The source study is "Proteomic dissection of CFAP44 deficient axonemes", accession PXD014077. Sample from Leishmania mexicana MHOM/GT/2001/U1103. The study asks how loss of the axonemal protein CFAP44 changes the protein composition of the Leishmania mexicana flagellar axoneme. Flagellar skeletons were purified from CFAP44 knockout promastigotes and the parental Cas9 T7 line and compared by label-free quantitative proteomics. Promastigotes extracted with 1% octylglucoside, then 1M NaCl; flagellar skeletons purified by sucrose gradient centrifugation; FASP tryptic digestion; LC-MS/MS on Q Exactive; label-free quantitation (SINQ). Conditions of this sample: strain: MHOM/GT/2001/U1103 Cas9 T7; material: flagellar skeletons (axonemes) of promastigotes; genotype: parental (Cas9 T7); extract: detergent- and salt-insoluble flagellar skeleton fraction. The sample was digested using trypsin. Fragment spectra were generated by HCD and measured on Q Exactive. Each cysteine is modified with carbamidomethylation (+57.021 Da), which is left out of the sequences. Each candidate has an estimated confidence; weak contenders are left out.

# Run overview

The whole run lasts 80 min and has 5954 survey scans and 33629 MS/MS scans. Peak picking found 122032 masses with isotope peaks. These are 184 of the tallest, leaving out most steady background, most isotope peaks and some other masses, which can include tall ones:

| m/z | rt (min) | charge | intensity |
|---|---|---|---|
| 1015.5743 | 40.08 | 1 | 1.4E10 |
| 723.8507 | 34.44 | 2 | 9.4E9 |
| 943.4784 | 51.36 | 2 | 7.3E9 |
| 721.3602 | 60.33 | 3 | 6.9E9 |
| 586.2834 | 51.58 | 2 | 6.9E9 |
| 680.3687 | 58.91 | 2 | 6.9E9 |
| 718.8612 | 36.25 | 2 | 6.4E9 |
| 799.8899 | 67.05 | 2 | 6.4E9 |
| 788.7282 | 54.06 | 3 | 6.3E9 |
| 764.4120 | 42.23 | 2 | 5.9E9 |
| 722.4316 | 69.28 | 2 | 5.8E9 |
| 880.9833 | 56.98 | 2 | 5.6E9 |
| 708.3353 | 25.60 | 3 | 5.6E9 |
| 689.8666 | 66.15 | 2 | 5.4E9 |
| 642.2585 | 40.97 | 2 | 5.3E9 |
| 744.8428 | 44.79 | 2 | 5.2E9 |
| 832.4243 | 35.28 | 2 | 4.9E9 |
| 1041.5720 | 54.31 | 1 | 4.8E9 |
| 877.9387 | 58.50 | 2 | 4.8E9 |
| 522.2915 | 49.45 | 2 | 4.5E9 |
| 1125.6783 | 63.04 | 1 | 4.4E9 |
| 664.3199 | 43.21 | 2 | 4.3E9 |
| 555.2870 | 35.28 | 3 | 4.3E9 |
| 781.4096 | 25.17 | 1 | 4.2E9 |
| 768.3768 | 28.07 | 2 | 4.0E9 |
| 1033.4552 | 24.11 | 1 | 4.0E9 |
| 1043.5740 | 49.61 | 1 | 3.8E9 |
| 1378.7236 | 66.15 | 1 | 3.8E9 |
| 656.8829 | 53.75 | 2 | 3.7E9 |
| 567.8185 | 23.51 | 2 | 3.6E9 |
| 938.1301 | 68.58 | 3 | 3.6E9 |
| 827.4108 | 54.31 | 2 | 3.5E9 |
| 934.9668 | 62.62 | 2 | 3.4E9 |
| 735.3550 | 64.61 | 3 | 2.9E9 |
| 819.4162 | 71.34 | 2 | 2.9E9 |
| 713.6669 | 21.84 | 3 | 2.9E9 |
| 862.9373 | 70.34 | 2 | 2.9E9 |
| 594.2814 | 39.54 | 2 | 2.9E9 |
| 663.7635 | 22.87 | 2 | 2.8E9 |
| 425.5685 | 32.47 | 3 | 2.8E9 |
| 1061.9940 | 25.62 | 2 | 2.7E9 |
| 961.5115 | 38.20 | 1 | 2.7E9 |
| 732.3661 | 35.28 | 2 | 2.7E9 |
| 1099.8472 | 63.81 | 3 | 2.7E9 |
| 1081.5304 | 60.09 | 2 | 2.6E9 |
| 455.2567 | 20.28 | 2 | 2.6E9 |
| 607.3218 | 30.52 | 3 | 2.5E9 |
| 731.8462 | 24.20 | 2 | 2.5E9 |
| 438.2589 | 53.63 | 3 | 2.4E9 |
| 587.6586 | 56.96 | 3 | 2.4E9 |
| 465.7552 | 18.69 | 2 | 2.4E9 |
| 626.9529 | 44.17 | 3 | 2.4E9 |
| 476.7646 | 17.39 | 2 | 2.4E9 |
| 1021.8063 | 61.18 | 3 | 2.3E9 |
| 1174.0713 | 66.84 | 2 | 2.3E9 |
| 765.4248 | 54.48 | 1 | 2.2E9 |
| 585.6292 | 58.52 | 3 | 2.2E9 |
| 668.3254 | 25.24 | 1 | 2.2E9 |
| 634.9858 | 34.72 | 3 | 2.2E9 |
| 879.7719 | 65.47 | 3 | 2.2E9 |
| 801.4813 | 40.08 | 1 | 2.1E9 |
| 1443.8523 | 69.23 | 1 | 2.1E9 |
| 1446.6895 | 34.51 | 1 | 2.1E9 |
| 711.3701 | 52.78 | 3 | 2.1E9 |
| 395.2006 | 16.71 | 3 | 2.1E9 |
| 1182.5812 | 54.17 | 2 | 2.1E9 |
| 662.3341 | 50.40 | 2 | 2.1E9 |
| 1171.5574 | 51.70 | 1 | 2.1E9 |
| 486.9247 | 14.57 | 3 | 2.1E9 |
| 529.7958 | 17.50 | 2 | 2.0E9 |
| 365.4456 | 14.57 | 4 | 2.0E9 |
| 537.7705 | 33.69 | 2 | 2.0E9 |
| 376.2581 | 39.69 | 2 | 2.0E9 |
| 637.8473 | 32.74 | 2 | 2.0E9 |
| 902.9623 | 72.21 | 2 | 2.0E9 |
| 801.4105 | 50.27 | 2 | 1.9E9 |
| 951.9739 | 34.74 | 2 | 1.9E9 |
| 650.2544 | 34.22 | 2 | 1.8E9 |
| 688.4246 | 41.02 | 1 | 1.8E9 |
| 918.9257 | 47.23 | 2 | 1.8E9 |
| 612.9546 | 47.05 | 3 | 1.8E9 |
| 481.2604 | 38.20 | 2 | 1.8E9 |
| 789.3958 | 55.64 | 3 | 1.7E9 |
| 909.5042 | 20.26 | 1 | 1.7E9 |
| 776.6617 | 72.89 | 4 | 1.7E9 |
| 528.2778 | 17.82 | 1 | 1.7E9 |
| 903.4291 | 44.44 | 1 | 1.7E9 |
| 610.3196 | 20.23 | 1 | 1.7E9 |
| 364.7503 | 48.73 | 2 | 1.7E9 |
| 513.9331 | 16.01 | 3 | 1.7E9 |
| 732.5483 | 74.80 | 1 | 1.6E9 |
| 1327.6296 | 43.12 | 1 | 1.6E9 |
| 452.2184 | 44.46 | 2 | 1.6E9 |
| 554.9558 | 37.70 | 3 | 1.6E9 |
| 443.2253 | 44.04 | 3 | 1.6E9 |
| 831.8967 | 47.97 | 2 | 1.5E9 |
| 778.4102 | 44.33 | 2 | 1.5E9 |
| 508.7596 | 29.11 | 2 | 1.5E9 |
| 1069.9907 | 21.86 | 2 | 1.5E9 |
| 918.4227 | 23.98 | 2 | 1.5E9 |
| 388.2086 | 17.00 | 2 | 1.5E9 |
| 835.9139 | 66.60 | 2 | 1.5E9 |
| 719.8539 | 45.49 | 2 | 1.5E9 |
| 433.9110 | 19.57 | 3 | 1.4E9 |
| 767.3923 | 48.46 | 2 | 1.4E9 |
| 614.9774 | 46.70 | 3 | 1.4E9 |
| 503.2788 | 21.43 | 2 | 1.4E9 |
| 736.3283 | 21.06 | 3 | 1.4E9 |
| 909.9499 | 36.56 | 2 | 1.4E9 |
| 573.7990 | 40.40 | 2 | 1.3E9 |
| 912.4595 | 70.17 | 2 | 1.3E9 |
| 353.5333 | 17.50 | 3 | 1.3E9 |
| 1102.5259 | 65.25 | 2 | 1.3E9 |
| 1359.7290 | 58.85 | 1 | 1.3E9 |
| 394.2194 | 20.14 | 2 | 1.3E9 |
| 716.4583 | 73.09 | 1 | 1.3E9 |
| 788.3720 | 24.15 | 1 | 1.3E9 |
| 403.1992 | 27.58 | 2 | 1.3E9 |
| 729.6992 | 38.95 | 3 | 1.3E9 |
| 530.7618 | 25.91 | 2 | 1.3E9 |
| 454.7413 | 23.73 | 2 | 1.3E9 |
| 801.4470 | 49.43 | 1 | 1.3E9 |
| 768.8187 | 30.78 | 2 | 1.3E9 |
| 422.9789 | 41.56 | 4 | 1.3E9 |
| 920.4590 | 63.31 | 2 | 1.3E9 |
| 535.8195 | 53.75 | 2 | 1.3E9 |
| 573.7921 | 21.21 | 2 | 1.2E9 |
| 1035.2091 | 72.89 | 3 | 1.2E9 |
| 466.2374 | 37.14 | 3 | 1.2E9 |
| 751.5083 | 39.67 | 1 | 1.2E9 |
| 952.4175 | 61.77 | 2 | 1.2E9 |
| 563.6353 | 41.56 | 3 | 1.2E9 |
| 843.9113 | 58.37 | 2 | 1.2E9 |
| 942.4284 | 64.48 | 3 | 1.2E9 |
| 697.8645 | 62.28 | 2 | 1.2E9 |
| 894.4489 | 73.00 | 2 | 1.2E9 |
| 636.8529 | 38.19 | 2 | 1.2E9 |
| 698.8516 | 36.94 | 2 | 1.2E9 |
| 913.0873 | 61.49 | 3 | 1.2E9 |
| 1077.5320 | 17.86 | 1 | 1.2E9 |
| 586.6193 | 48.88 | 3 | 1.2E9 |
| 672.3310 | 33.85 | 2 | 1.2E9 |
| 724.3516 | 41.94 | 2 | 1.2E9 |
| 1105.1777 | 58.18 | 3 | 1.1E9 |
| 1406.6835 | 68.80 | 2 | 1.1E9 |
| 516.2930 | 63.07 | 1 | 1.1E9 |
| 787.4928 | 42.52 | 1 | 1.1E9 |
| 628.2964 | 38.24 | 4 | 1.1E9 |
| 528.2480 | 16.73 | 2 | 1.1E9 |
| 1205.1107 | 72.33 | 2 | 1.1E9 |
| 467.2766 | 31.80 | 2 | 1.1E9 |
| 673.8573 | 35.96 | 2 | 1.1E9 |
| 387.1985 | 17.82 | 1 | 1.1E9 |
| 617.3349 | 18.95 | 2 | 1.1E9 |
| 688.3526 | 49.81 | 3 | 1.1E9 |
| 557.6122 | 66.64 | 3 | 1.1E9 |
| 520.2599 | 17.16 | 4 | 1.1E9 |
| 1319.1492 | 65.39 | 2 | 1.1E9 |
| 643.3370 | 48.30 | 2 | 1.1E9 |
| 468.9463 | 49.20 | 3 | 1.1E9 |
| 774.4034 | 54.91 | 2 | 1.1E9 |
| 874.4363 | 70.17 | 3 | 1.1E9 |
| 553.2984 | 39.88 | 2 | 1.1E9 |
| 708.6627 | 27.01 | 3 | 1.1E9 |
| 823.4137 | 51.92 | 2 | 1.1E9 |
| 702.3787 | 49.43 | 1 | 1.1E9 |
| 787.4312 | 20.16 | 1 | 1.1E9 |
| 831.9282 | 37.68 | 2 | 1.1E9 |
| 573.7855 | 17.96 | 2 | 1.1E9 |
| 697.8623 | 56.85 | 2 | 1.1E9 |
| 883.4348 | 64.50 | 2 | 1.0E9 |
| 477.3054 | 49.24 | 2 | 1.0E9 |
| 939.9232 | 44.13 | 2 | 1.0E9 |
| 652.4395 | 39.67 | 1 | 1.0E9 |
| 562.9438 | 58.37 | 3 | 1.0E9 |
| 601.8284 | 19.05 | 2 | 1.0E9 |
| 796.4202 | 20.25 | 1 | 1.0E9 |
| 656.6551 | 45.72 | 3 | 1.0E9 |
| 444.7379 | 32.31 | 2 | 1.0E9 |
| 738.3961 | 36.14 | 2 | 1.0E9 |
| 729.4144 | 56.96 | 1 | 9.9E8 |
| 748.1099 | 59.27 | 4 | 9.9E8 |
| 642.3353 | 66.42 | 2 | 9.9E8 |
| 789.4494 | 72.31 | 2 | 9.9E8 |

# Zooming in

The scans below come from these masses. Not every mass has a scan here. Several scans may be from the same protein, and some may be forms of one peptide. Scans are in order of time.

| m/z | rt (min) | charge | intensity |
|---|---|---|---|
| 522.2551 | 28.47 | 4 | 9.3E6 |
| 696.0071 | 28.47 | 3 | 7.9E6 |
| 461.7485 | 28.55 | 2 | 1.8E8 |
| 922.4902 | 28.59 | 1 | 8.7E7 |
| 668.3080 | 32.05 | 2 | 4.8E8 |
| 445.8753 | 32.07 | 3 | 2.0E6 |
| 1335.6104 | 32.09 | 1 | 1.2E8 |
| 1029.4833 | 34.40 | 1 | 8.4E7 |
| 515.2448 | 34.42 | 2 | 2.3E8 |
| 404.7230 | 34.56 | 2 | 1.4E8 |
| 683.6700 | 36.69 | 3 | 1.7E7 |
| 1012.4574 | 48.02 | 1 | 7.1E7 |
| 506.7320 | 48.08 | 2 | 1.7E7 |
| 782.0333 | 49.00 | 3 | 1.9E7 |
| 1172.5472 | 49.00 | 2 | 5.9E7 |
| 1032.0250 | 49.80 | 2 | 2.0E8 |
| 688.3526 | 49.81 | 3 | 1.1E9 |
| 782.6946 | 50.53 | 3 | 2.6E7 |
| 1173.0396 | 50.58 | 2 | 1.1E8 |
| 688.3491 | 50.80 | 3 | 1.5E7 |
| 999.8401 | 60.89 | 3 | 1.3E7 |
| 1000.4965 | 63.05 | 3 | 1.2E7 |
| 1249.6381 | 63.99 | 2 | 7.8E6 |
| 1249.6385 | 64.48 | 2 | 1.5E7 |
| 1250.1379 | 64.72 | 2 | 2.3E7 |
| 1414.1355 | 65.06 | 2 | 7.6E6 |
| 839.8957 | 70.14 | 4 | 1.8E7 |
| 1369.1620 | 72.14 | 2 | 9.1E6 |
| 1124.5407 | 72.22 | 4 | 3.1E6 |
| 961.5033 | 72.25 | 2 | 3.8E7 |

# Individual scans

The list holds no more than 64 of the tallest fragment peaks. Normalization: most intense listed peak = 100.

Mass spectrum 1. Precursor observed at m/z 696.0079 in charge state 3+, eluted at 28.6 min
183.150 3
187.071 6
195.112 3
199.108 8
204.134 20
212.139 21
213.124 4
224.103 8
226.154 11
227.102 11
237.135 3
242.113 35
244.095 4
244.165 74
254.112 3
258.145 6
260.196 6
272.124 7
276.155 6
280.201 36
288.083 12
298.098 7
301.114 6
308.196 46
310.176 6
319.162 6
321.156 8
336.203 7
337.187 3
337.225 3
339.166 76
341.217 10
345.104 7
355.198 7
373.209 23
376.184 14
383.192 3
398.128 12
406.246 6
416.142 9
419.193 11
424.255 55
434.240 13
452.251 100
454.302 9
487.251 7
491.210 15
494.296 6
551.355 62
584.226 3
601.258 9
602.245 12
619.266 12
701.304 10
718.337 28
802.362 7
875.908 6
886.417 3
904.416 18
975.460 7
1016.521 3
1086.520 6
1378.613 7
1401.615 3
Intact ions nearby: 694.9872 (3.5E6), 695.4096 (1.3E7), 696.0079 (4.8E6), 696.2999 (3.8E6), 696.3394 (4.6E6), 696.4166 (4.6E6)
First choice: VVHCVREGFTVEGENPEK
Confidence in the match: 90%
From: Uncharacterized protein (LMXM_31_3010, E9B384)
Peak labels: 276.155 y2 +EK, 373.209 y3 +P, 487.251 y4 +N, 802.362 y7 +EGE, 875.908 y15 2+, 336.203 b3 +VVH, 258.145 y2-H2O, 355.198 y3-H2O

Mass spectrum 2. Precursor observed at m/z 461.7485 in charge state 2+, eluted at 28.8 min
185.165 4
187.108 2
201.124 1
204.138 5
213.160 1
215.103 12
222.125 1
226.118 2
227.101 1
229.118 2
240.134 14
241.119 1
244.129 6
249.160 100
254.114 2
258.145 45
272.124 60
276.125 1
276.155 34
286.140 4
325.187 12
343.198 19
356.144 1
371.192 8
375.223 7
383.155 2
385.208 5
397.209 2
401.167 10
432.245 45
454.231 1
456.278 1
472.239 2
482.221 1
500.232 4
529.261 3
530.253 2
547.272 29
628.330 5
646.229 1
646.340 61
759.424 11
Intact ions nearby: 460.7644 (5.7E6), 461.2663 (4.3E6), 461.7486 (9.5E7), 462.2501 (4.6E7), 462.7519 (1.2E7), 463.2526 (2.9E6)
First choice: YIVDGVEK
Confidence in the match: 99%
From: Uncharacterized protein (LMXM_31_3010, E9B384)
Peak labels: 276.155 y2 +EK, 375.223 y3 +V, 432.245 y4 +G, 547.272 y5 +D, 646.340 y6 +V, 759.424 y7 +I, 258.145 y2-H2O, 529.261 y5-H2O, 628.330 y6-H2O, 249.160 a2, 185.165 internal IV-CO, 187.108 internal VD-CO, 201.124 internal VE-CO, 213.160 internal IV, 215.103 internal VD, 229.118 internal VE, 272.124 internal VDG, 286.140 internal GVE, 371.192 internal VDGV, 385.208 internal IVDG, 401.167 internal DGVE

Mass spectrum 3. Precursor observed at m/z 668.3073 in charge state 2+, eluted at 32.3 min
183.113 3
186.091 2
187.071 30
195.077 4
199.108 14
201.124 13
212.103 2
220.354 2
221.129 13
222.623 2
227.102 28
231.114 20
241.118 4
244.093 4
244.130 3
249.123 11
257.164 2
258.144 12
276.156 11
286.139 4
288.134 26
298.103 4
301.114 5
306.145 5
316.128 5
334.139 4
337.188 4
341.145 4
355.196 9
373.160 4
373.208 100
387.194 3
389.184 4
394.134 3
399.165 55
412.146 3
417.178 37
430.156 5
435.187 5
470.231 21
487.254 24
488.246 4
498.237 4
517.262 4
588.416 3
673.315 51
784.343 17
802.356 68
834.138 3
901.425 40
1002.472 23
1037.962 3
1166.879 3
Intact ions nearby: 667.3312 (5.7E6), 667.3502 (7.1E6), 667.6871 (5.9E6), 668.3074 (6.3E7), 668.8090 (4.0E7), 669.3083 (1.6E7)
Relative to scan 1, this peptide measures about 750.40 Da lighter. The peaks in common include scan 1's y2, y3, y4 and y7.
First choice: EGFTVEGENPEK
Confidence in the match: 99%
From: Uncharacterized protein (LMXM_31_3010, E9B384)
Peak labels: 276.156 y2 +EK, 373.208 y3 +P, 487.254 y4 +N, 673.315 y6 +GE, 802.356 y7 +E, 901.425 y8 +V, 1002.472 y9 +T, 187.071 b2 +EG, 334.139 b3 +F, 435.187 b4 +T, 258.144 y2-H2O, 355.196 y3-H2O, 784.343 y7-H2O, 316.128 b3-H2O, 417.178 b4-H2O, 306.145 a3, 183.113 internal TV-H2O, 199.108 internal PE-CO, 201.124 internal TV, 212.103 internal NP, 221.129 internal FT-CO, 227.102 internal PE, 231.114 internal FT-H2O, 244.093 internal EN, 249.123 internal FT, 286.139 internal VEG, 301.114 internal GEN, 341.145 internal ENP, 430.156 internal EGEN

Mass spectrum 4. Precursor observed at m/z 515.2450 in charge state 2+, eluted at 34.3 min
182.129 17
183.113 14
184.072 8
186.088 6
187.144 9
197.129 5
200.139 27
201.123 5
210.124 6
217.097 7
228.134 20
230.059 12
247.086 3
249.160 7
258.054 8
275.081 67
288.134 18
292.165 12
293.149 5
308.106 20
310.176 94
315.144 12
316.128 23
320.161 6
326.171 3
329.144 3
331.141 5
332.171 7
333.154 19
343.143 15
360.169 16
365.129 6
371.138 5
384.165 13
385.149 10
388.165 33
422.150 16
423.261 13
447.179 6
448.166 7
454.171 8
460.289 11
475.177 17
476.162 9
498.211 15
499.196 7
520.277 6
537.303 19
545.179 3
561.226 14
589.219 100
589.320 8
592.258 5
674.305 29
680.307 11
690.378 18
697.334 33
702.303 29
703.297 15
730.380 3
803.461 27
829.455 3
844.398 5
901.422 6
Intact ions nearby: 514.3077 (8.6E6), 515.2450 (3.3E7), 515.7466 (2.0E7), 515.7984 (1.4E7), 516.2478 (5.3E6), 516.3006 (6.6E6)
First choice: QGFCNIYK
Confidence in the match: 99%
From: Uncharacterized protein (LMXM_31_3010, E9B384)
Peak labels: 310.176 y2 +YK, 423.261 y3 +I, 537.303 y4 +N, 697.334 y5 +C, 844.398 y6 +F, 901.422 y7 +G, 186.088 b2 +QG, 333.154 b3 +F, 292.165 y2-H2O, 293.149 y2-NH3, 520.277 y4-NH3, 680.307 y5-NH3, 315.144 b3-H2O, 316.128 b3-NH3, 475.177 b4-H2O, 476.162 b4-NH3, 589.219 b5-H2O, 702.303 b6-H2O, 200.139 internal NI-CO, 228.134 internal NI, 247.086 internal CN-CO, 275.081 internal CN, 308.106 internal FC, 365.129 internal GFC, 388.165 internal CNI, 422.150 internal FCN

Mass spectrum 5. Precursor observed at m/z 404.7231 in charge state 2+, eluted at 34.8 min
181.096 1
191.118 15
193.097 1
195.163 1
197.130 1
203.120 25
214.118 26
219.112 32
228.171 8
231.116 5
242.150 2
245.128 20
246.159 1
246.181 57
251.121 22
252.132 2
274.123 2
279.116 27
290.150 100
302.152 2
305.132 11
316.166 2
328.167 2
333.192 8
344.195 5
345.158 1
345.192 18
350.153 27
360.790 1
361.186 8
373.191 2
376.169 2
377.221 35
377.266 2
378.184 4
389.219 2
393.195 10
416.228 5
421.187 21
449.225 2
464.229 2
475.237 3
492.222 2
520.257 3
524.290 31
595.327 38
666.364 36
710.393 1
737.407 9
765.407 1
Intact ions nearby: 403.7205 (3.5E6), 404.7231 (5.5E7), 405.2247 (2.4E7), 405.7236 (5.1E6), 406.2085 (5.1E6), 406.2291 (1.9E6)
First choice: AAAAFMVK
Confidence in the match: 99%
From: Uncharacterized protein (LMXM_31_3010, E9B384)
Peak labels: 246.181 y2 +VK, 377.221 y3 +M, 524.290 y4 +F, 595.327 y5 +A, 666.364 y6 +A, 737.407 y7 +A, 214.118 b3 +AAA, 228.171 y2-H2O, 290.150 internal AAF, 350.153 internal AFM, 361.186 internal AAAF, 378.184 internal FMV, 421.187 internal AAFM, 449.225 internal AFMV

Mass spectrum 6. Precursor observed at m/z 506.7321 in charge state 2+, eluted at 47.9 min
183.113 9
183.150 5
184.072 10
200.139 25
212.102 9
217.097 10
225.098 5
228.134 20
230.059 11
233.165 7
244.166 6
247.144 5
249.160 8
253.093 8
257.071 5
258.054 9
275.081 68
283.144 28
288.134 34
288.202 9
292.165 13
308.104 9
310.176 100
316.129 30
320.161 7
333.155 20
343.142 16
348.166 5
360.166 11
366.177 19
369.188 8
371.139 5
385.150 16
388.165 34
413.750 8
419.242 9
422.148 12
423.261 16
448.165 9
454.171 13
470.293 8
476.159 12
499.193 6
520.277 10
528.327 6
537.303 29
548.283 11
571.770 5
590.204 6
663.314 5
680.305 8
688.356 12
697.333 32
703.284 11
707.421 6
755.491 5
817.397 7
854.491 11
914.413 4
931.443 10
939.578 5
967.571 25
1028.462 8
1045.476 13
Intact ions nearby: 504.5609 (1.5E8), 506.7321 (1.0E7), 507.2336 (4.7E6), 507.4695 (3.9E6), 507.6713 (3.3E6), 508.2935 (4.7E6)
Relative to scan 4, this peptide measures about 17.03 Da lighter. Recurring here: scan 4's y2, y3, y4 and y5. Shifted by that mass: scan 4's b3 to 316.129.
First choice: [Gln->pyro-Glu]-QGFCNIYK
Confidence in the match: 99%
From: Uncharacterized protein (LMXM_31_3010, E9B384)
Peak labels: 310.176 y2 +YK, 423.261 y3 +I, 537.303 y4 +N, 697.333 y5 +C, 316.129 b3 +[Gln->pyro-Glu]-QGF, 476.159 b4 +C, 590.204 b5 +N, 703.284 b6 +I, 292.165 y2-H2O, 520.277 y4-NH3, 680.305 y5-NH3, 288.134 a3, 448.165 a4, 388.165 internal CNI, 422.148 internal FCN

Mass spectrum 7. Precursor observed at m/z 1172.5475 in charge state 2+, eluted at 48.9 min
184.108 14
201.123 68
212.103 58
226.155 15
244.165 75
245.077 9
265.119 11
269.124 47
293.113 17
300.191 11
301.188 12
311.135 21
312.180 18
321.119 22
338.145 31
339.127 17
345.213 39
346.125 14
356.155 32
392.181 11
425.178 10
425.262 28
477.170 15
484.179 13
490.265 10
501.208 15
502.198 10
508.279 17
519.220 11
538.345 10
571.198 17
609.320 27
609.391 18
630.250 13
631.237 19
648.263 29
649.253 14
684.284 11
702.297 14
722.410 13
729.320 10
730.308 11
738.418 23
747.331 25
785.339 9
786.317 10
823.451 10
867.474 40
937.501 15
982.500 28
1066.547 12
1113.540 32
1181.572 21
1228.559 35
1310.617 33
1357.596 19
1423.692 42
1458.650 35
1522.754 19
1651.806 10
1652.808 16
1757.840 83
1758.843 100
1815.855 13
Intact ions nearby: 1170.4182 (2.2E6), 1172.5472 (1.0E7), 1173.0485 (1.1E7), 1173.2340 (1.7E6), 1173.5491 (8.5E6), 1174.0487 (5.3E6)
First choice: SSPNGSYEVIEDENTLTYTPK
Confidence in the match: 99%
From: Uncharacterized protein (LMXM_31_3010, E9B384)
Peak labels: 244.165 y2 +PK, 345.213 y3 +T, 508.279 y4 +Y, 609.320 y5 +T, 722.410 y6 +L, 823.451 y7 +T, 937.501 y8 +N, 1066.547 y9 +E, 1181.572 y10 +D, 1310.617 y11 +E, 1423.692 y12 +I, 1522.754 y13 +V, 1651.806 y14 +E, 226.155 y2-H2O, 490.265 y4-H2O, 425.178 b5-H2O, 269.124 internal PNG, 356.155 internal SPNG, 392.181 internal YEV, 519.220 internal PNGSY, 648.263 internal PNGSYE, 1652.808 y14 isotope

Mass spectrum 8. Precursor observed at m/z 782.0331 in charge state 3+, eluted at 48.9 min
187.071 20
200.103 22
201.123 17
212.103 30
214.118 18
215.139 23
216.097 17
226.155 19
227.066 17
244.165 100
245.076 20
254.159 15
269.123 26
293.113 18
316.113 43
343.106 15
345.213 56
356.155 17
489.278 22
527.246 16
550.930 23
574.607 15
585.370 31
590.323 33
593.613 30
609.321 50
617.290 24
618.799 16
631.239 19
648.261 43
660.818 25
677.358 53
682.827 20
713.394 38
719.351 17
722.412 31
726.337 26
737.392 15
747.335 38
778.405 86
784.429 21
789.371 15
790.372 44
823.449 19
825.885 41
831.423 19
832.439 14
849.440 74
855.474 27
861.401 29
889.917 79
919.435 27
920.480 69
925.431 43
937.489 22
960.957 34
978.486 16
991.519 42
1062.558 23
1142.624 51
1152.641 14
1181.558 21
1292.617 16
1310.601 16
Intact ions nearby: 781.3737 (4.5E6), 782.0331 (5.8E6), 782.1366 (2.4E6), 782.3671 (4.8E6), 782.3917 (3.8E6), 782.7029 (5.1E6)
The same neutral mass as scan 7, at another charge and at about the same time. Shared peaks include scan 7's y2, y3, y5, y6, y7, y8, y10 and y11.
First choice: SSPNGSYEVIEDENTLTYTPK
Confidence in the match: 90%
From: Uncharacterized protein (LMXM_31_3010, E9B384)
Peak labels: 244.165 y2 +PK, 345.213 y3 +T, 609.321 y5 +TY, 722.412 y6 +L, 823.449 y7 +T, 937.489 y8 +N, 1181.558 y10 +DE, 1310.601 y11 +E, 226.155 y2-H2O, 920.480 y8-NH3, 1292.617 y11-H2O, 269.123 internal PNG, 356.155 internal SPNG, 648.261 internal PNGSYE

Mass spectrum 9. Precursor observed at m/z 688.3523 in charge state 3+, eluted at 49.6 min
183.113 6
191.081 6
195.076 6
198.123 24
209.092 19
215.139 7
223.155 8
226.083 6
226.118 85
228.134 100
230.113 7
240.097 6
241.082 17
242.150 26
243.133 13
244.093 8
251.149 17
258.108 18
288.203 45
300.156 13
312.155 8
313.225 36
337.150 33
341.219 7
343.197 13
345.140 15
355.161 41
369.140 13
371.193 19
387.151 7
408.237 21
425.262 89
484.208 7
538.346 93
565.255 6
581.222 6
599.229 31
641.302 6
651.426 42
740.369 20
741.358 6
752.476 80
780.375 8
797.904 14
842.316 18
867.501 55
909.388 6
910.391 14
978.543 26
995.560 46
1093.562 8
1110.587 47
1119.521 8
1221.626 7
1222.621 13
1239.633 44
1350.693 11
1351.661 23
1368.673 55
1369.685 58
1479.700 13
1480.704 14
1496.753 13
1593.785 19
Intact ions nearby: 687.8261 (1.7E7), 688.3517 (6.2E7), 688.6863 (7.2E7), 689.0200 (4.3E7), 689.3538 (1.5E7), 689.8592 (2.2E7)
First choice: VAGLEPQEEDQDTILHIR
Confidence in the match: 99%
From: Uncharacterized protein (LMXM_31_3010, E9B384)
Peak labels: 288.203 y2 +IR, 425.262 y3 +H, 538.346 y4 +L, 651.426 y5 +I, 752.476 y6 +T, 867.501 y7 +D, 995.560 y8 +Q, 1110.587 y9 +D, 1239.633 y10 +E, 1368.673 y11 +E, 1593.785 y13 +PQ, 228.134 b3 +VAG, 341.219 b4 +L, 408.237 y3-NH3, 978.543 y8-NH3, 1093.562 y9-NH3, 1221.626 y10-H2O, 1351.661 y11-NH3, 1479.700 y12-NH3, 313.225 a4, 198.123 internal PQ-CO, 215.139 internal TI, 223.155 internal LH-CO, 226.118 internal PQ, 230.113 internal QE-CO, 240.097 internal QE-H2O, 242.150 internal AGL, 243.133 internal LE, 244.093 internal DQ, 251.149 internal LH, 258.108 internal QE, 300.156 internal GLE, 337.150 internal EPQ-H2O, 345.140 internal QDT, 355.161 internal EPQ, 369.140 internal QEE-H2O, 371.193 internal AGLE, 387.151 internal QEE, 599.229 internal PQEED, 1369.685 y11 isotope, 1480.704 y12-NH3 isotope

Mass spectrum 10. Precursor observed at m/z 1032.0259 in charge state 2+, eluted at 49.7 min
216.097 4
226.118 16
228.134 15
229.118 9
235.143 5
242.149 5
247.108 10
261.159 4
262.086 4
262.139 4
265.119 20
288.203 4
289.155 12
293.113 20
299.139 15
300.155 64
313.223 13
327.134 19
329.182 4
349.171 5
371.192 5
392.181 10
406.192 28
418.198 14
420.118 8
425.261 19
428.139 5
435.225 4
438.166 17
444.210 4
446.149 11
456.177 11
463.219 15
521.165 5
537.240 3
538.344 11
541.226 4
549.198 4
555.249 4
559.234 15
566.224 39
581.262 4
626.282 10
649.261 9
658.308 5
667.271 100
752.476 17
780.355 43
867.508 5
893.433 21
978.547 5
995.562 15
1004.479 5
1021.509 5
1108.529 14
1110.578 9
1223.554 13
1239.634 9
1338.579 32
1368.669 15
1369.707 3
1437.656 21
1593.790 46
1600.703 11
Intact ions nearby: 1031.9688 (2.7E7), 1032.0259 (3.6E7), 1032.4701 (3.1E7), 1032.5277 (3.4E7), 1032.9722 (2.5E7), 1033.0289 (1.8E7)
Same neutral mass as scan 9, in a different charge state and at about the same time. Shared peaks include that scan's y4, y6, y7, y8, y9, y10, y11 and y13.
First choice: VAGLEPQEEDQDTILHIR
Confidence in the match: 99%
From: Uncharacterized protein (LMXM_31_3010, E9B384)
Peak labels: 288.203 y2 +IR, 425.261 y3 +H, 538.344 y4 +L, 752.476 y6 +TI, 867.508 y7 +D, 995.562 y8 +Q, 1110.578 y9 +D, 1239.634 y10 +E, 1368.669 y11 +E, 1593.790 y13 +PQ, 228.134 b3 +VAG, 978.547 y8-NH3
Looks chimeric with: AVEYYVDDSQLITCGSDK/2 at m/z 1031.97, with 262.139 y2, 300.155 b3, 349.171 y3, 406.192 y4, 463.219 b4, 566.224 y5, 626.282 b5, 667.271 y6, 780.355 y7, 893.433 y8, 1108.529 y10, 1223.554 y11, 1338.579 y12, 1437.656 y13

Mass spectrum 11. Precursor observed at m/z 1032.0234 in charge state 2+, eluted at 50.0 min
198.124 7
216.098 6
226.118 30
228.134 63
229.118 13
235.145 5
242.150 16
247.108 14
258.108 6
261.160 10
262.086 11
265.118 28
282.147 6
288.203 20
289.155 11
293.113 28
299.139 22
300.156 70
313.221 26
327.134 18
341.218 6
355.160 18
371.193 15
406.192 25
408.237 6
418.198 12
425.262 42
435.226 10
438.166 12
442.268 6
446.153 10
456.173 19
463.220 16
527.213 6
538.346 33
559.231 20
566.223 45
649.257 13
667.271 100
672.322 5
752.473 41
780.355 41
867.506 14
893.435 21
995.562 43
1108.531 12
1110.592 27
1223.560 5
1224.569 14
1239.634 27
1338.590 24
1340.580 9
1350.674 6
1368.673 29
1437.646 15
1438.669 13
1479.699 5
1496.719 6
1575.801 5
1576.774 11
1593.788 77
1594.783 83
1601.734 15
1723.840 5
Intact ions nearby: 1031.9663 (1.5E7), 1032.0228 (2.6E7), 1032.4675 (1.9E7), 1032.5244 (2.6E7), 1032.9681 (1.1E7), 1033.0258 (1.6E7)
The same neutral mass as scan 9, at another charge and at about the same time. Recurring here: scan 9's y4, y6, y7, y8, y9, y10, y11 and y13.
First choice: VAGLEPQEEDQDTILHIR
Confidence in the match: 99%
From: Uncharacterized protein (LMXM_31_3010, E9B384)
Peak labels: 288.203 y2 +IR, 425.262 y3 +H, 538.346 y4 +L, 752.473 y6 +TI, 867.506 y7 +D, 995.562 y8 +Q, 1110.592 y9 +D, 1239.634 y10 +E, 1368.673 y11 +E, 1496.719 y12 +Q, 1593.788 y13 +P, 228.134 b3 +VAG, 341.218 b4 +L, 408.237 y3-NH3, 1350.674 y11-H2O, 1479.699 y12-NH3, 1576.774 y13-NH3, 313.221 a4, 242.150 internal AGL, 355.160 internal EPQ, 371.193 internal AGLE, 1594.783 y13 isotope
Looks chimeric with: AVEYYVDDSQLITCGSDK/2 at m/z 1031.97, with 300.156 b3, 406.192 y4, 463.220 b4, 566.223 y5, 667.271 y6, 780.355 y7, 893.435 y8, 1108.531 y10, 1223.560 y11, 1338.590 y12, 1437.646 y13

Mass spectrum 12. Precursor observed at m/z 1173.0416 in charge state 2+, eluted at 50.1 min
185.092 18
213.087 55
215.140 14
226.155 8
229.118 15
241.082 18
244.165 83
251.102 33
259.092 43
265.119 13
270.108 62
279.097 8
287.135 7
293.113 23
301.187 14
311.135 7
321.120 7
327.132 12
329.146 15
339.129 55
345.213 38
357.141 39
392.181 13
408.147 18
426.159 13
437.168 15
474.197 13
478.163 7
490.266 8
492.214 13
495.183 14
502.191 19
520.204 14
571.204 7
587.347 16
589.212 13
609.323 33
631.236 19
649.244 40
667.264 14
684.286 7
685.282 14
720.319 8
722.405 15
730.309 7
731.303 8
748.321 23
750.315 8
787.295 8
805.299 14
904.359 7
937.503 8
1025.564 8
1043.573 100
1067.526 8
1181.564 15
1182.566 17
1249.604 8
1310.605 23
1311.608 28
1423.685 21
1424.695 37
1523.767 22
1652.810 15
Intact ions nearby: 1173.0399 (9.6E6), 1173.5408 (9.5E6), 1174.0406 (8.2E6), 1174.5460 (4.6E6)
Relative to scan 7, this peptide measures about 0.99 Da heavier. Shared peaks include scan 7's y2, y3, y5, y6, y8, y10, y11 and y12.
First choice: SSPN[Deamidated]GSYEVIEDENTLTYTPK
Confidence in the match: 80%
Could also be: SSPNGSYEVIEDEN[Deamidated]TLTYTPK 5%
From: Uncharacterized protein (LMXM_31_3010, E9B384)
Peak labels under the best match: 244.165 y2 +PK, 345.213 y3 +T, 609.323 y5 +TY, 722.405 y6 +L, 937.503 y8 +NT, 1181.564 y10 +DE, 1310.605 y11 +E, 1423.685 y12 +I, 226.155 y2-H2O, 490.266 y4-H2O, 426.159 b5-H2O, 805.299 b8-H2O, 904.359 b9-H2O, 270.108 internal PN[Deamidated]G, 357.141 internal SPN[Deamidated]G, 392.181 internal YEV, 437.168 internal GSYE, 520.204 internal PN[Deamidated]GSY, 649.244 internal PN[Deamidated]GSYE, 1182.566 y10 isotope, 1311.608 y11 isotope

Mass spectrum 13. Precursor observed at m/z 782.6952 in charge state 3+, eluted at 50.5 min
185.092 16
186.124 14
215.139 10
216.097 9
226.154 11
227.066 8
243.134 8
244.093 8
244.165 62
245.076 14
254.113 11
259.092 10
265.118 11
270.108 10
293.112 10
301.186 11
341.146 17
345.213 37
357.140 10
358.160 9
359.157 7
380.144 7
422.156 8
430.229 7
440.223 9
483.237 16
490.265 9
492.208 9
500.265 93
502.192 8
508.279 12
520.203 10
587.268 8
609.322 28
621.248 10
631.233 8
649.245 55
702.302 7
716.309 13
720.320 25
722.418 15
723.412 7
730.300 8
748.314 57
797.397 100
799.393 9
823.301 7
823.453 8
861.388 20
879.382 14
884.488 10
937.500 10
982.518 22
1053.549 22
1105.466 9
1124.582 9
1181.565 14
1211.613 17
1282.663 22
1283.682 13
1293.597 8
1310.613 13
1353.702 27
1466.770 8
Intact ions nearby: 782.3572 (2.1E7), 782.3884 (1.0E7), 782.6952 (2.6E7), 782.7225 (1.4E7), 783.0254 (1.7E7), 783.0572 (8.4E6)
First choice: SSPN[Deamidated]GSYEVIEDENTLTYTPK with an M+1 precursor
Confidence in the match: 90%
From: Uncharacterized protein (LMXM_31_3010, E9B384)
Peak labels: 244.165 y2 +PK, 345.213 y3 +T, 508.279 y4 +Y, 609.322 y5 +T, 722.418 y6 +L, 823.453 y7 +T, 937.500 y8 +N, 1181.565 y10 +DE, 1310.613 y11 +E, 823.301 b8, 226.154 y2-H2O, 490.265 y4-H2O, 1293.597 y11-NH3, 254.113 b3-H2O, 270.108 internal PN[Deamidated]G, 357.140 internal SPN[Deamidated]G, 358.160 internal IED, 380.144 internal SYE, 430.229 internal NTLT, 520.203 internal PN[Deamidated]GSY, 649.245 internal PN[Deamidated]GSYE

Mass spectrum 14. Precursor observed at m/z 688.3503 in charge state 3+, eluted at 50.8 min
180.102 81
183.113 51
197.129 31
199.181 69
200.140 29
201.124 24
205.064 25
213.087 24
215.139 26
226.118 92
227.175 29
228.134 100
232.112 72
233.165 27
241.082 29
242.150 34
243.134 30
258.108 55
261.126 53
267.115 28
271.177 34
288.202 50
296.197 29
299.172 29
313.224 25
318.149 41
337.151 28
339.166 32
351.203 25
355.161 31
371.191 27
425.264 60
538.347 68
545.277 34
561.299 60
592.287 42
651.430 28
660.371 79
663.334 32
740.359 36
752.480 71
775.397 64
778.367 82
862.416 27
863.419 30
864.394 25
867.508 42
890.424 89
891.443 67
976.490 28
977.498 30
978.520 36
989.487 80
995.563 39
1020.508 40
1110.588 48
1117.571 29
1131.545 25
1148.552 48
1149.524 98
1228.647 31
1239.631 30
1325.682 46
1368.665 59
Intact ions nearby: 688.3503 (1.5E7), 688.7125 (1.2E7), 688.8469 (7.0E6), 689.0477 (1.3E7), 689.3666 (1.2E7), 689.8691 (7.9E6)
Same neutral mass as scan 11, at another charge. The peaks in common include scan 11's y3, y4, y6, y7, y8, y9, y10 and y11.
First choice: VAGLEPQEEDQDTILHIR
Confidence in the match: 99%
From: Uncharacterized protein (LMXM_31_3010, E9B384)
Peak labels: 288.202 y2 +IR, 425.264 y3 +H, 538.347 y4 +L, 651.430 y5 +I, 752.480 y6 +T, 867.508 y7 +D, 995.563 y8 +Q, 1110.588 y9 +D, 1239.631 y10 +E, 1368.665 y11 +E, 228.134 b3 +VAG, 271.177 y2-NH3, 740.359 y12-NH3 2+, 200.140 a3, 242.150 internal AGL, 337.151 internal EPQ-H2O, 355.161 internal EPQ, 371.191 internal AGLE

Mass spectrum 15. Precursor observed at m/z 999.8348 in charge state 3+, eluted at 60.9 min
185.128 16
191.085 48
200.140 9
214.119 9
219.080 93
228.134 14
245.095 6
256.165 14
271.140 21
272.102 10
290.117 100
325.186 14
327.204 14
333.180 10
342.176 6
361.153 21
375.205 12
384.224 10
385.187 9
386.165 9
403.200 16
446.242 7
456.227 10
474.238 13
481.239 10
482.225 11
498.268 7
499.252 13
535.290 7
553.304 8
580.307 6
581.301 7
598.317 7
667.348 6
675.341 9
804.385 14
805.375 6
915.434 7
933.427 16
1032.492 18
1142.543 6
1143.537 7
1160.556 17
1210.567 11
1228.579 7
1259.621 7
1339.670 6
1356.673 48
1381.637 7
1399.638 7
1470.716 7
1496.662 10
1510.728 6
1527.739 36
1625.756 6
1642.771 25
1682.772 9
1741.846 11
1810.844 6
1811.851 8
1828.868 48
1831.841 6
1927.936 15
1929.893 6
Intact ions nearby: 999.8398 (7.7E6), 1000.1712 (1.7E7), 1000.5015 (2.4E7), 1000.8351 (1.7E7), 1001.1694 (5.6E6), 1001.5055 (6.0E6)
First choice: SMAIAVNGVNLVSVDGNPVQVEERADADK
Confidence in the match: 99%
From: Uncharacterized protein (LMXM_31_3010, E9B384)
Peak labels: 333.180 y3 +ADK, 675.341 y6 +RAD, 804.385 y7 +E, 933.427 y8 +E, 1032.492 y9 +V, 1160.556 y10 +Q, 1259.621 y11 +V, 1356.673 y12 +P, 1470.716 y13 +N, 1527.739 y14 +G, 1642.771 y15 +D, 1741.846 y16 +V, 1828.868 y17 +S, 1927.936 y18 +V, 219.080 b2 +SM, 290.117 b3 +A, 403.200 b4 +I, 474.238 b5 +A, 1142.543 y10-H2O, 1143.537 y10-NH3, 1810.844 y17-H2O, 1811.851 y17-NH3, 385.187 b4-H2O, 456.227 b5-H2O, 191.085 a2, 375.205 a4, 446.242 a5, 185.128 internal AI, 200.140 internal NL-CO, 214.119 internal VN, 228.134 internal NL, 256.165 internal AIA, 271.140 internal VNG, 325.186 internal PVQ, 327.204 internal VNL, 342.176 internal AVNG, 384.224 internal GVNL, 386.165 internal VDGN

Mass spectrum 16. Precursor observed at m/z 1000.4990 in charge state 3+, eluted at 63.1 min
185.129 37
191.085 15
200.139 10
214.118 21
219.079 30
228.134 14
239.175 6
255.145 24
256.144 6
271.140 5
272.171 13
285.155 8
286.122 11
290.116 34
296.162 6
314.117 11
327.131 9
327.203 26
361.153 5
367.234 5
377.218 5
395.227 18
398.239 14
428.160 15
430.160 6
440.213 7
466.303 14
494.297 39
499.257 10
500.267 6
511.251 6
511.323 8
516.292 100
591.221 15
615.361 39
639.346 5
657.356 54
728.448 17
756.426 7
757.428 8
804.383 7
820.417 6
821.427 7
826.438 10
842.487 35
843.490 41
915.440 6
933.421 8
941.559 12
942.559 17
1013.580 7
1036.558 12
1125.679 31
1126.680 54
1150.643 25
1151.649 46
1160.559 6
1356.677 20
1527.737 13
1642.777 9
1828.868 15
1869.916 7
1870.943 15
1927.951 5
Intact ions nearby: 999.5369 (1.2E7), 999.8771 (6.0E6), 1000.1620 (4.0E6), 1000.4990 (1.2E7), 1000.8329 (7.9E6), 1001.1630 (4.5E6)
First choice: SMAIAVN[Deamidated]GVNLVSVDGNPVQVEERADADK with an M+1 precursor
Confidence in the match: 75%
Could also be: SMAIAVNGVN[Deamidated]LVSVDGNPVQVEERADADK with an M+1 precursor 10%
From: Uncharacterized protein (LMXM_31_3010, E9B384)
Peak labels under the best match: 804.383 y7, 933.421 y8 +E, 1160.559 y10 +QV, 1356.677 y12 +PV, 1527.737 y14 +GN, 1642.777 y15 +D, 1828.868 y17 +SV, 1927.951 y18 +V, 219.079 b2 +SM, 290.116 b3 +A, 191.085 a2

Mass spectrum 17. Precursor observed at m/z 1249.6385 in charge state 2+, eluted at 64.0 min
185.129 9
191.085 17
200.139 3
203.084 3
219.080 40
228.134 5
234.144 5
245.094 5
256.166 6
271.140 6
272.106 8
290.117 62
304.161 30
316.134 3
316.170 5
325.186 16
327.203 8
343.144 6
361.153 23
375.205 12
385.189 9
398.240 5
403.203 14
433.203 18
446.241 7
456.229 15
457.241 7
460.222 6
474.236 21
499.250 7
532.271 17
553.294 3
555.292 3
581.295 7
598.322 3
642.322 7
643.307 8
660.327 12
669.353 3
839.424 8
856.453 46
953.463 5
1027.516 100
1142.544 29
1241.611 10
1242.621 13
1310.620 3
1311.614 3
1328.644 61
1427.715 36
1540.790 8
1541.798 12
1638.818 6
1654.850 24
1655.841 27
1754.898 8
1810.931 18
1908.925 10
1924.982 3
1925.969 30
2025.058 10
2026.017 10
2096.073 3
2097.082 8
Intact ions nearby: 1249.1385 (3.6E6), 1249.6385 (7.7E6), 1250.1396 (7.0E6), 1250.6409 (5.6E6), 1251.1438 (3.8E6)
Against scan 15, this peptide measures about 499.22 Da lighter. Recurring here: that scan's b2, b3, b4 and b5.
First choice: SMAIAVN[Deamidated]GVNLVSVDGNPVQVEER
Confidence in the match: 85%
Could also be: SMAIAVNGVN[Deamidated]LVSVDGNPVQVEER 5%
From: Uncharacterized protein (LMXM_31_3010, E9B384)
Peak labels under the best match: 304.161 y2 +ER, 433.203 y3 +E, 532.271 y4 +V, 660.327 y5 +Q, 856.453 y7 +PV, 1027.516 y9 +GN, 1142.544 y10 +D, 1241.611 y11 +V, 1328.644 y12 +S, 1427.715 y13 +V, 1540.790 y14 +L, 1654.850 y15 +N, 1810.931 y17 +GV, 1925.969 y18 +N[Deamidated], 2096.073 y20 +AV, 219.080 b2 +SM, 290.117 b3 +A, 403.203 b4 +I, 474.236 b5 +A, 642.322 y5-H2O, 643.307 y5-NH3, 839.424 y7-NH3, 953.463 y8-NH3, 1310.620 y12-H2O, 1311.614 y12-NH3, 1908.925 y18-NH3, 272.106 b3-H2O, 385.189 b4-H2O, 456.229 b5-H2O, 555.292 b6-H2O, 191.085 a2, 375.205 a4, 446.241 a5, 185.129 internal AI, 200.139 internal NL-CO, 203.084 internal MA, 228.134 internal NL, 256.166 internal AIA, 271.140 internal GVN, 316.170 internal MAI, 325.186 internal PVQ, 327.203 internal VNL, 553.294 internal PVQVE, 1242.621 y11 isotope, 1541.798 y14 isotope, 1655.841 y15 isotope, 2097.082 y20 isotope

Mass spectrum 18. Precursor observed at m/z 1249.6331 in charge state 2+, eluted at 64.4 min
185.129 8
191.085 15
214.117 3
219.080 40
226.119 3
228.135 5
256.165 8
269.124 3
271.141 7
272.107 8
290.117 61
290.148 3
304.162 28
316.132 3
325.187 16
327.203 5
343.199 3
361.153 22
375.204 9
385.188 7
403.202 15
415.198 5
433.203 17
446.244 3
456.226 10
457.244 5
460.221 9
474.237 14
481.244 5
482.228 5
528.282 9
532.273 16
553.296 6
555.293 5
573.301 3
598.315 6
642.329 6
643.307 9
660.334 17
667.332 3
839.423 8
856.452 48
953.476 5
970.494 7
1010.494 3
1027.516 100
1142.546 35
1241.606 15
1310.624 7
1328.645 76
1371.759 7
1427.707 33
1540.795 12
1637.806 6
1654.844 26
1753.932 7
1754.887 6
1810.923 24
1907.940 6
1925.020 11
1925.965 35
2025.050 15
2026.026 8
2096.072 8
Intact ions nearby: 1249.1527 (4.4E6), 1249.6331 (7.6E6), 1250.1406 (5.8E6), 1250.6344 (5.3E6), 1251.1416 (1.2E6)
Same precursor as scan 17 and at about the same time. Shared peaks include that scan's y11, y12, y13, y14, y15, y17, y18 and y20.
First choice: SMAIAVN[Deamidated]GVNLVSVDGNPVQVEER
Confidence in the match: 99%
From: Uncharacterized protein (LMXM_31_3010, E9B384)
Peak labels: 304.162 y2 +ER, 433.203 y3 +E, 532.273 y4 +V, 660.334 y5 +Q, 856.452 y7 +PV, 970.494 y8 +N, 1027.516 y9 +G, 1142.546 y10 +D, 1241.606 y11 +V, 1328.645 y12 +S, 1427.707 y13 +V, 1540.795 y14 +L, 1654.844 y15 +N, 1753.932 y16 +V, 1810.923 y17 +G, 1925.965 y18 +N[Deamidated], 2025.050 y19 +V, 2096.072 y20 +A, 219.080 b2 +SM, 290.117 b3 +A, 403.202 b4 +I, 474.237 b5 +A, 573.301 b6 +V, 415.198 y3-H2O, 642.329 y5-H2O, 643.307 y5-NH3, 839.423 y7-NH3, 953.476 y8-NH3, 1010.494 y9-NH3, 1310.624 y12-H2O, 1637.806 y15-NH3, 1907.940 y18-H2O, 272.107 b3-H2O, 385.188 b4-H2O, 456.226 b5-H2O, 555.293 b6-H2O, 191.085 a2, 375.204 a4, 446.244 a5, 185.129 internal AI, 214.117 internal VN, 228.135 internal NL, 256.165 internal AIA, 269.124 internal GNP, 271.141 internal GVN, 325.187 internal PVQ, 327.203 internal VNL, 553.296 internal PVQVE

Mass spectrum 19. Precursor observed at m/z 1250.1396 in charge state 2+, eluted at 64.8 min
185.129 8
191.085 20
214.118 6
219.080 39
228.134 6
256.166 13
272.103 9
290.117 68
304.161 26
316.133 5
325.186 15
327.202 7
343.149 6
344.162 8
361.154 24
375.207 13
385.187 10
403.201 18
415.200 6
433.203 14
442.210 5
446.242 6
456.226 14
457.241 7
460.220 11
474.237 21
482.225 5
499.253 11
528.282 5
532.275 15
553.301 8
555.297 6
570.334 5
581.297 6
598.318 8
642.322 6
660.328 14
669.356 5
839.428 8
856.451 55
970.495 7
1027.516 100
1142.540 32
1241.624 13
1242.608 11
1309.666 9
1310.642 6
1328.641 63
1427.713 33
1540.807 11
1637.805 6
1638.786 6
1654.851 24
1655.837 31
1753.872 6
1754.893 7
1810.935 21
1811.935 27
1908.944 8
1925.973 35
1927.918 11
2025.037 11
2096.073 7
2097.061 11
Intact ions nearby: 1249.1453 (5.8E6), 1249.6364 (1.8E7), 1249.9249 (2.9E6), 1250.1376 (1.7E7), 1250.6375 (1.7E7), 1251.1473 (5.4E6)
First choice: SMAIAVN[Deamidated]GVNLVSVDGNPVQVEER with an M+1 precursor
Confidence in the match: 45%
Could also be: SMAIAVNGVN[Deamidated]LVSVDGNPVQVEER with an M+1 precursor 45%
From: Uncharacterized protein (LMXM_31_3010, E9B384)
Peak labels under the best match: 304.161 y2 +ER, 433.203 y3 +E, 532.275 y4 +V, 660.328 y5 +Q, 856.451 y7 +PV, 970.495 y8 +N, 1027.516 y9 +G, 1142.540 y10 +D, 1241.624 y11 +V, 1328.641 y12 +S, 1427.713 y13 +V, 1540.807 y14 +L, 1654.851 y15 +N, 1810.935 y17 +GV, 1925.973 y18 +N[Deamidated], 2025.037 y19 +V, 2096.073 y20 +A, 219.080 b2 +SM, 290.117 b3 +A, 403.201 b4 +I, 474.237 b5 +A, 415.200 y3-H2O, 642.322 y5-H2O, 839.428 y7-NH3, 1310.642 y12-H2O, 1637.805 y15-NH3, 1908.944 y18-NH3, 272.103 b3-H2O, 385.187 b4-H2O, 456.226 b5-H2O, 555.297 b6-H2O, 191.085 a2, 375.207 a4, 446.242 a5, 185.129 internal AI, 214.118 internal VN, 228.134 internal NL, 256.166 internal AIA, 325.186 internal PVQ, 327.202 internal VNL, 553.301 internal PVQVE, 1811.935 y17 isotope, 2097.061 y20 isotope

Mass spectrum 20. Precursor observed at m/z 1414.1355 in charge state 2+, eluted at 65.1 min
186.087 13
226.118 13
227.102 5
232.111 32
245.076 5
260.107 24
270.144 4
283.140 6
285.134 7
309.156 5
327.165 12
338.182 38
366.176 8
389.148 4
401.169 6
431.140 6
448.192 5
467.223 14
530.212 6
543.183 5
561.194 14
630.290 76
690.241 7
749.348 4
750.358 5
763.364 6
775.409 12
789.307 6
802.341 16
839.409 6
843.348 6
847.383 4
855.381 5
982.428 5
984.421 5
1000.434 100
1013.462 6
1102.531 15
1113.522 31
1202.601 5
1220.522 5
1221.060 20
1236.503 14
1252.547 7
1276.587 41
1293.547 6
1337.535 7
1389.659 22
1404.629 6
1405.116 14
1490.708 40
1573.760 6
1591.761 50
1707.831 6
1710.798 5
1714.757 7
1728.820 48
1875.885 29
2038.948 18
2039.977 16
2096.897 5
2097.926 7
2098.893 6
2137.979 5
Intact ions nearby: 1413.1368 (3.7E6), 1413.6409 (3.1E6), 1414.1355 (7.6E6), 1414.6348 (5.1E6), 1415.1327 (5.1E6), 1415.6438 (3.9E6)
First choice: CVEGDEVYFHTTLYLPTGDYEYR
Confidence in the match: 99%
From: Uncharacterized protein (LMXM_31_3010, E9B384)
Peak labels: 338.182 y2 +YR, 467.223 y3 +E, 630.290 y4 +Y, 802.341 y6 +GD, 1000.434 y8 +PT, 1113.522 y9 +L, 1276.587 y10 +Y, 1389.659 y11 +L, 1490.708 y12 +T, 1591.761 y13 +T, 1728.820 y14 +H, 1875.885 y15 +F, 2038.948 y16 +Y, 260.107 b2 +CV, 389.148 b3 +E, 561.194 b5 +GD, 690.241 b6 +E, 789.307 b7 +V, 1236.503 b10 +YFH, 1337.535 b11 +T, 1714.757 b14 +TLY, 1013.462 b17 2+ +LPT, 982.428 y8-H2O, 1573.760 y13-H2O, 1710.798 y14-H2O, 543.183 b5-H2O, 232.111 a2, 1405.116 p-H2O 2+, 245.076 internal DE, 285.134 internal FH, 401.169 internal VEGD, 431.140 internal EGDE

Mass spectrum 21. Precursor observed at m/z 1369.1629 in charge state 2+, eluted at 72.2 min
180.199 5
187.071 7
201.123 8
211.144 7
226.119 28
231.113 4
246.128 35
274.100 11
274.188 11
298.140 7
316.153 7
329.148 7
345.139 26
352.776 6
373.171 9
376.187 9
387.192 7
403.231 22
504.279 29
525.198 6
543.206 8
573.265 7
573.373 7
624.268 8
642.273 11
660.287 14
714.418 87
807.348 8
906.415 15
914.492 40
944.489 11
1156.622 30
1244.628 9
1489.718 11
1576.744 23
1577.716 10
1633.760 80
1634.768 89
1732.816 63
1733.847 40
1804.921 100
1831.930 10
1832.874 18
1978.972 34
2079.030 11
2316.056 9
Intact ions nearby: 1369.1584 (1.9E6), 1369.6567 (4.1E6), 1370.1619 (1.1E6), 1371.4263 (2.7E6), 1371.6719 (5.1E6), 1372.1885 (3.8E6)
First choice: VSGEASEVFVVGSMNNWTEPISLER
Confidence in the match: 99%
From: Uncharacterized protein (LMXM_31_3010, E9B384)
Peak labels: 504.279 y4, 714.418 y6 +PI, 944.489 y8 +TE, 1244.628 y10 +NW, 1489.718 y12 +MN, 1576.744 y13 +S, 1633.760 y14 +G, 1732.816 y15 +V, 1831.930 y16 +V, 1978.972 y17 +F, 373.171 b4, 660.287 b7 +ASE, 906.415 b9 +VF, 226.119 b3-H2O, 642.273 b7-H2O, 187.071 internal GE, 201.123 internal IS, 211.144 internal PI, 298.140 internal SEV-H2O, 316.153 internal SEV, 345.139 internal SGEA, 376.187 internal EVF, 1634.768 y14 isotope

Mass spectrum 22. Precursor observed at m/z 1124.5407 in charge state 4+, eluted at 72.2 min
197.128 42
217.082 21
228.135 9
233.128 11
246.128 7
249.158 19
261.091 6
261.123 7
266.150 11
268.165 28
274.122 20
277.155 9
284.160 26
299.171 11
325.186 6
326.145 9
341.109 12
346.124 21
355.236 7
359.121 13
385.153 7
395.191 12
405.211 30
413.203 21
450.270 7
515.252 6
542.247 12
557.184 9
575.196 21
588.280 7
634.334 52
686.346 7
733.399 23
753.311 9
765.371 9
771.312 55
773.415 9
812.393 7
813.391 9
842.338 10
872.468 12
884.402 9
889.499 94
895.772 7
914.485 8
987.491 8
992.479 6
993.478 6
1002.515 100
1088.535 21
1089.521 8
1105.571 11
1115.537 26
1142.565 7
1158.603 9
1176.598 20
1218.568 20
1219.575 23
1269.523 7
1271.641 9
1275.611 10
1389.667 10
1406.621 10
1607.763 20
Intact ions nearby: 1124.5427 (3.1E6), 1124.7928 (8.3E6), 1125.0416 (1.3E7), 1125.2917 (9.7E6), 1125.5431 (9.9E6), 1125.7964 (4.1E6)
First choice: YLQLCSINLAPVSEEGGDIMEGDPVALSLCMQDVRPYAQR
Confidence in the match: 90%
From: Uncharacterized protein (LMXM_31_3010, E9B384)
Peak labels: 634.334 y5, 889.499 y7 +VR, 812.393 y13 2+, 1002.515 y17 2+, 1088.535 y19 2+ +GD, 1218.568 y21 2+ +ME, 1389.667 y25 2+, 277.155 b2 +YL, 405.211 b3 +Q, 765.371 b6 +LCS, 992.479 b8 +IN, 1105.571 b9 +L, 1176.598 b10 +A, 773.415 y6-NH3, 872.468 y7-NH3, 987.491 y8-NH3, 1115.537 y9-NH3, 1406.621 y11-NH3, 1158.603 b10-H2O, 249.158 a2, 197.128 internal PV, 217.082 internal SE, 228.135 internal IN, 233.128 internal PY-CO, 246.128 internal LC-CO, 261.091 internal ME, 261.123 internal PY, 266.150 internal PVS-H2O, 268.165 internal APV, 274.122 internal LC, 284.160 internal PVS, 299.171 internal NLA, 346.124 internal SEE, 355.236 internal LQL, 359.121 internal EGGD, 413.203 internal PVSE, 542.247 internal PVSEE, 993.478 b8 isotope

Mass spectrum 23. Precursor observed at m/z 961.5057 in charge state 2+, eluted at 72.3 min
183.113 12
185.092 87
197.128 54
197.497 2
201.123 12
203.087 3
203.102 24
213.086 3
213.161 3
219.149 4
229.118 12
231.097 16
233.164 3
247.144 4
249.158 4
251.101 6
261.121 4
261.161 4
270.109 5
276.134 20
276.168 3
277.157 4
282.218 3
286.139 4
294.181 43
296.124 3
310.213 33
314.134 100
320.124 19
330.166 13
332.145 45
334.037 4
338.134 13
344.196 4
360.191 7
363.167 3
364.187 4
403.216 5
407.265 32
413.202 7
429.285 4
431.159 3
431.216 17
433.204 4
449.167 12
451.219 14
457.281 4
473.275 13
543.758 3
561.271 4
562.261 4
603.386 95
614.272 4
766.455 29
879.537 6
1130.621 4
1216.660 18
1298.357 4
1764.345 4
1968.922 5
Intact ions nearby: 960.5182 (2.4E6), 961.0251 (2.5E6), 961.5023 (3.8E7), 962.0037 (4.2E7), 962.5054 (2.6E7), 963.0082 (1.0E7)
First choice: TTEVFQSSYLYPVIFK
Confidence in the match: 99%
From: Uncharacterized protein (LMXM_31_3010, E9B384)
Peak labels: 294.181 y2 +FK, 407.265 y3 +I, 603.386 y5 +PV, 766.455 y6 +Y, 879.537 y7 +L, 1216.660 y10 +SSY, 203.102 b2 +TT, 332.145 b3 +E, 431.216 b4 +V, 276.168 y2-H2O, 277.157 y2-NH3, 185.092 b2-H2O, 314.134 b3-H2O, 413.202 b4-H2O, 403.216 a4, 197.128 internal PV, 201.123 internal EV-CO, 213.086 internal TE-H2O, 213.161 internal VI, 219.149 internal VF-CO, 229.118 internal EV, 231.097 internal TE, 233.164 internal IF-CO, 247.144 internal VF, 251.101 internal SY, 261.121 internal YP, 261.161 internal IF, 276.134 internal FQ, 310.213 internal PVI, 320.124 internal SSY-H2O, 330.166 internal TEV, 338.134 internal SSY, 360.191 internal YPV, 363.167 internal FQS, 364.187 internal SYL, 451.219 internal SSYL, 457.281 internal PVIF, 473.275 internal LYPV

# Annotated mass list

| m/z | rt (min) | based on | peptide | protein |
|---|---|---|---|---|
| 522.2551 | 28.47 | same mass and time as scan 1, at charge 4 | VVHCVREGFTVEGENPEK | Uncharacterized protein (E9B384) |
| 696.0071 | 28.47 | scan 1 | VVHCVREGFTVEGENPEK | Uncharacterized protein (E9B384) |
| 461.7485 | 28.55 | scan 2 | YIVDGVEK | Uncharacterized protein (E9B384) |
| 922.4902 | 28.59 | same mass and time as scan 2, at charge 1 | YIVDGVEK | Uncharacterized protein (E9B384) |
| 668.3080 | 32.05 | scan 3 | EGFTVEGENPEK | Uncharacterized protein (E9B384) |
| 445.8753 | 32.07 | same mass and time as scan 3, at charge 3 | EGFTVEGENPEK | Uncharacterized protein (E9B384) |
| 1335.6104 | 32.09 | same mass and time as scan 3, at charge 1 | EGFTVEGENPEK | Uncharacterized protein (E9B384) |
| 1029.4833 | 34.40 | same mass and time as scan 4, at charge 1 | QGFCNIYK | Uncharacterized protein (E9B384) |
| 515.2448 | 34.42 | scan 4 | QGFCNIYK | Uncharacterized protein (E9B384) |
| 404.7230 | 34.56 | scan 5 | AAAAFMVK | Uncharacterized protein (E9B384) |
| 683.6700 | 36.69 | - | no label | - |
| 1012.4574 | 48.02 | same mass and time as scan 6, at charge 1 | [Gln->pyro-Glu]-QGFCNIYK | Uncharacterized protein (E9B384) |
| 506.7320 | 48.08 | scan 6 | [Gln->pyro-Glu]-QGFCNIYK | Uncharacterized protein (E9B384) |
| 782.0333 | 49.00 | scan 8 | SSPNGSYEVIEDENTLTYTPK | Uncharacterized protein (E9B384) |
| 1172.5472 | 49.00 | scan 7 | SSPNGSYEVIEDENTLTYTPK | Uncharacterized protein (E9B384) |
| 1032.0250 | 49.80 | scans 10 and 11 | VAGLEPQEEDQDTILHIR | Uncharacterized protein (E9B384) |
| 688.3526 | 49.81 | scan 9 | VAGLEPQEEDQDTILHIR | Uncharacterized protein (E9B384) |
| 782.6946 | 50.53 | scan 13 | SSPN[Deamidated]GSYEVIEDENTLTYTPK with an M+1 precursor | Uncharacterized protein (E9B384) |
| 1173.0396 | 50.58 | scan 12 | SSPN[Deamidated]GSYEVIEDENTLTYTPK (uncertain) | Uncharacterized protein (E9B384) |
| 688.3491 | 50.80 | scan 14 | VAGLEPQEEDQDTILHIR | Uncharacterized protein (E9B384) |
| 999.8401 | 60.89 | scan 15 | SMAIAVNGVNLVSVDGNPVQVEERADADK | Uncharacterized protein (E9B384) |
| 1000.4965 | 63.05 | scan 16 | SMAIAVN[Deamidated]GVNLVSVDGNPVQVEERADADK with an M+1 precursor (uncertain) | Uncharacterized protein (E9B384) |
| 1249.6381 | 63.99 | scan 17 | SMAIAVN[Deamidated]GVNLVSVDGNPVQVEER | Uncharacterized protein (E9B384) |
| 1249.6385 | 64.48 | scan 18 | SMAIAVN[Deamidated]GVNLVSVDGNPVQVEER | Uncharacterized protein (E9B384) |
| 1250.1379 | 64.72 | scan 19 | SMAIAVN[Deamidated]GVNLVSVDGNPVQVEER with an M+1 precursor (uncertain) | Uncharacterized protein (E9B384) |
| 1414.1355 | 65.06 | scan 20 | CVEGDEVYFHTTLYLPTGDYEYR | Uncharacterized protein (E9B384) |
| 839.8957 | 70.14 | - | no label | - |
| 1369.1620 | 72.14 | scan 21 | VSGEASEVFVVGSMNNWTEPISLER | Uncharacterized protein (E9B384) |
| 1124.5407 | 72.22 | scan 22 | YLQLCSINLAPVSEEGGDIMEGDPVALSLCMQDVRPYAQR | Uncharacterized protein (E9B384) |
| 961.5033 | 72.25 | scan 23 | TTEVFQSSYLYPVIFK | Uncharacterized protein (E9B384) |

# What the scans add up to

- Scans 1, 2, 3, 4, 5, 6, 7, 8, 9, 10, 11, 12, 13, 14, 15, 16, 17, 18, 19, 20, 21, 22 and 23: 13 peptides of Uncharacterized protein (LMXM_31_3010, E9B384). These scans cover residues 170-198, 203-228, 238-349, 362-387 and 391-411 of its 880 residues.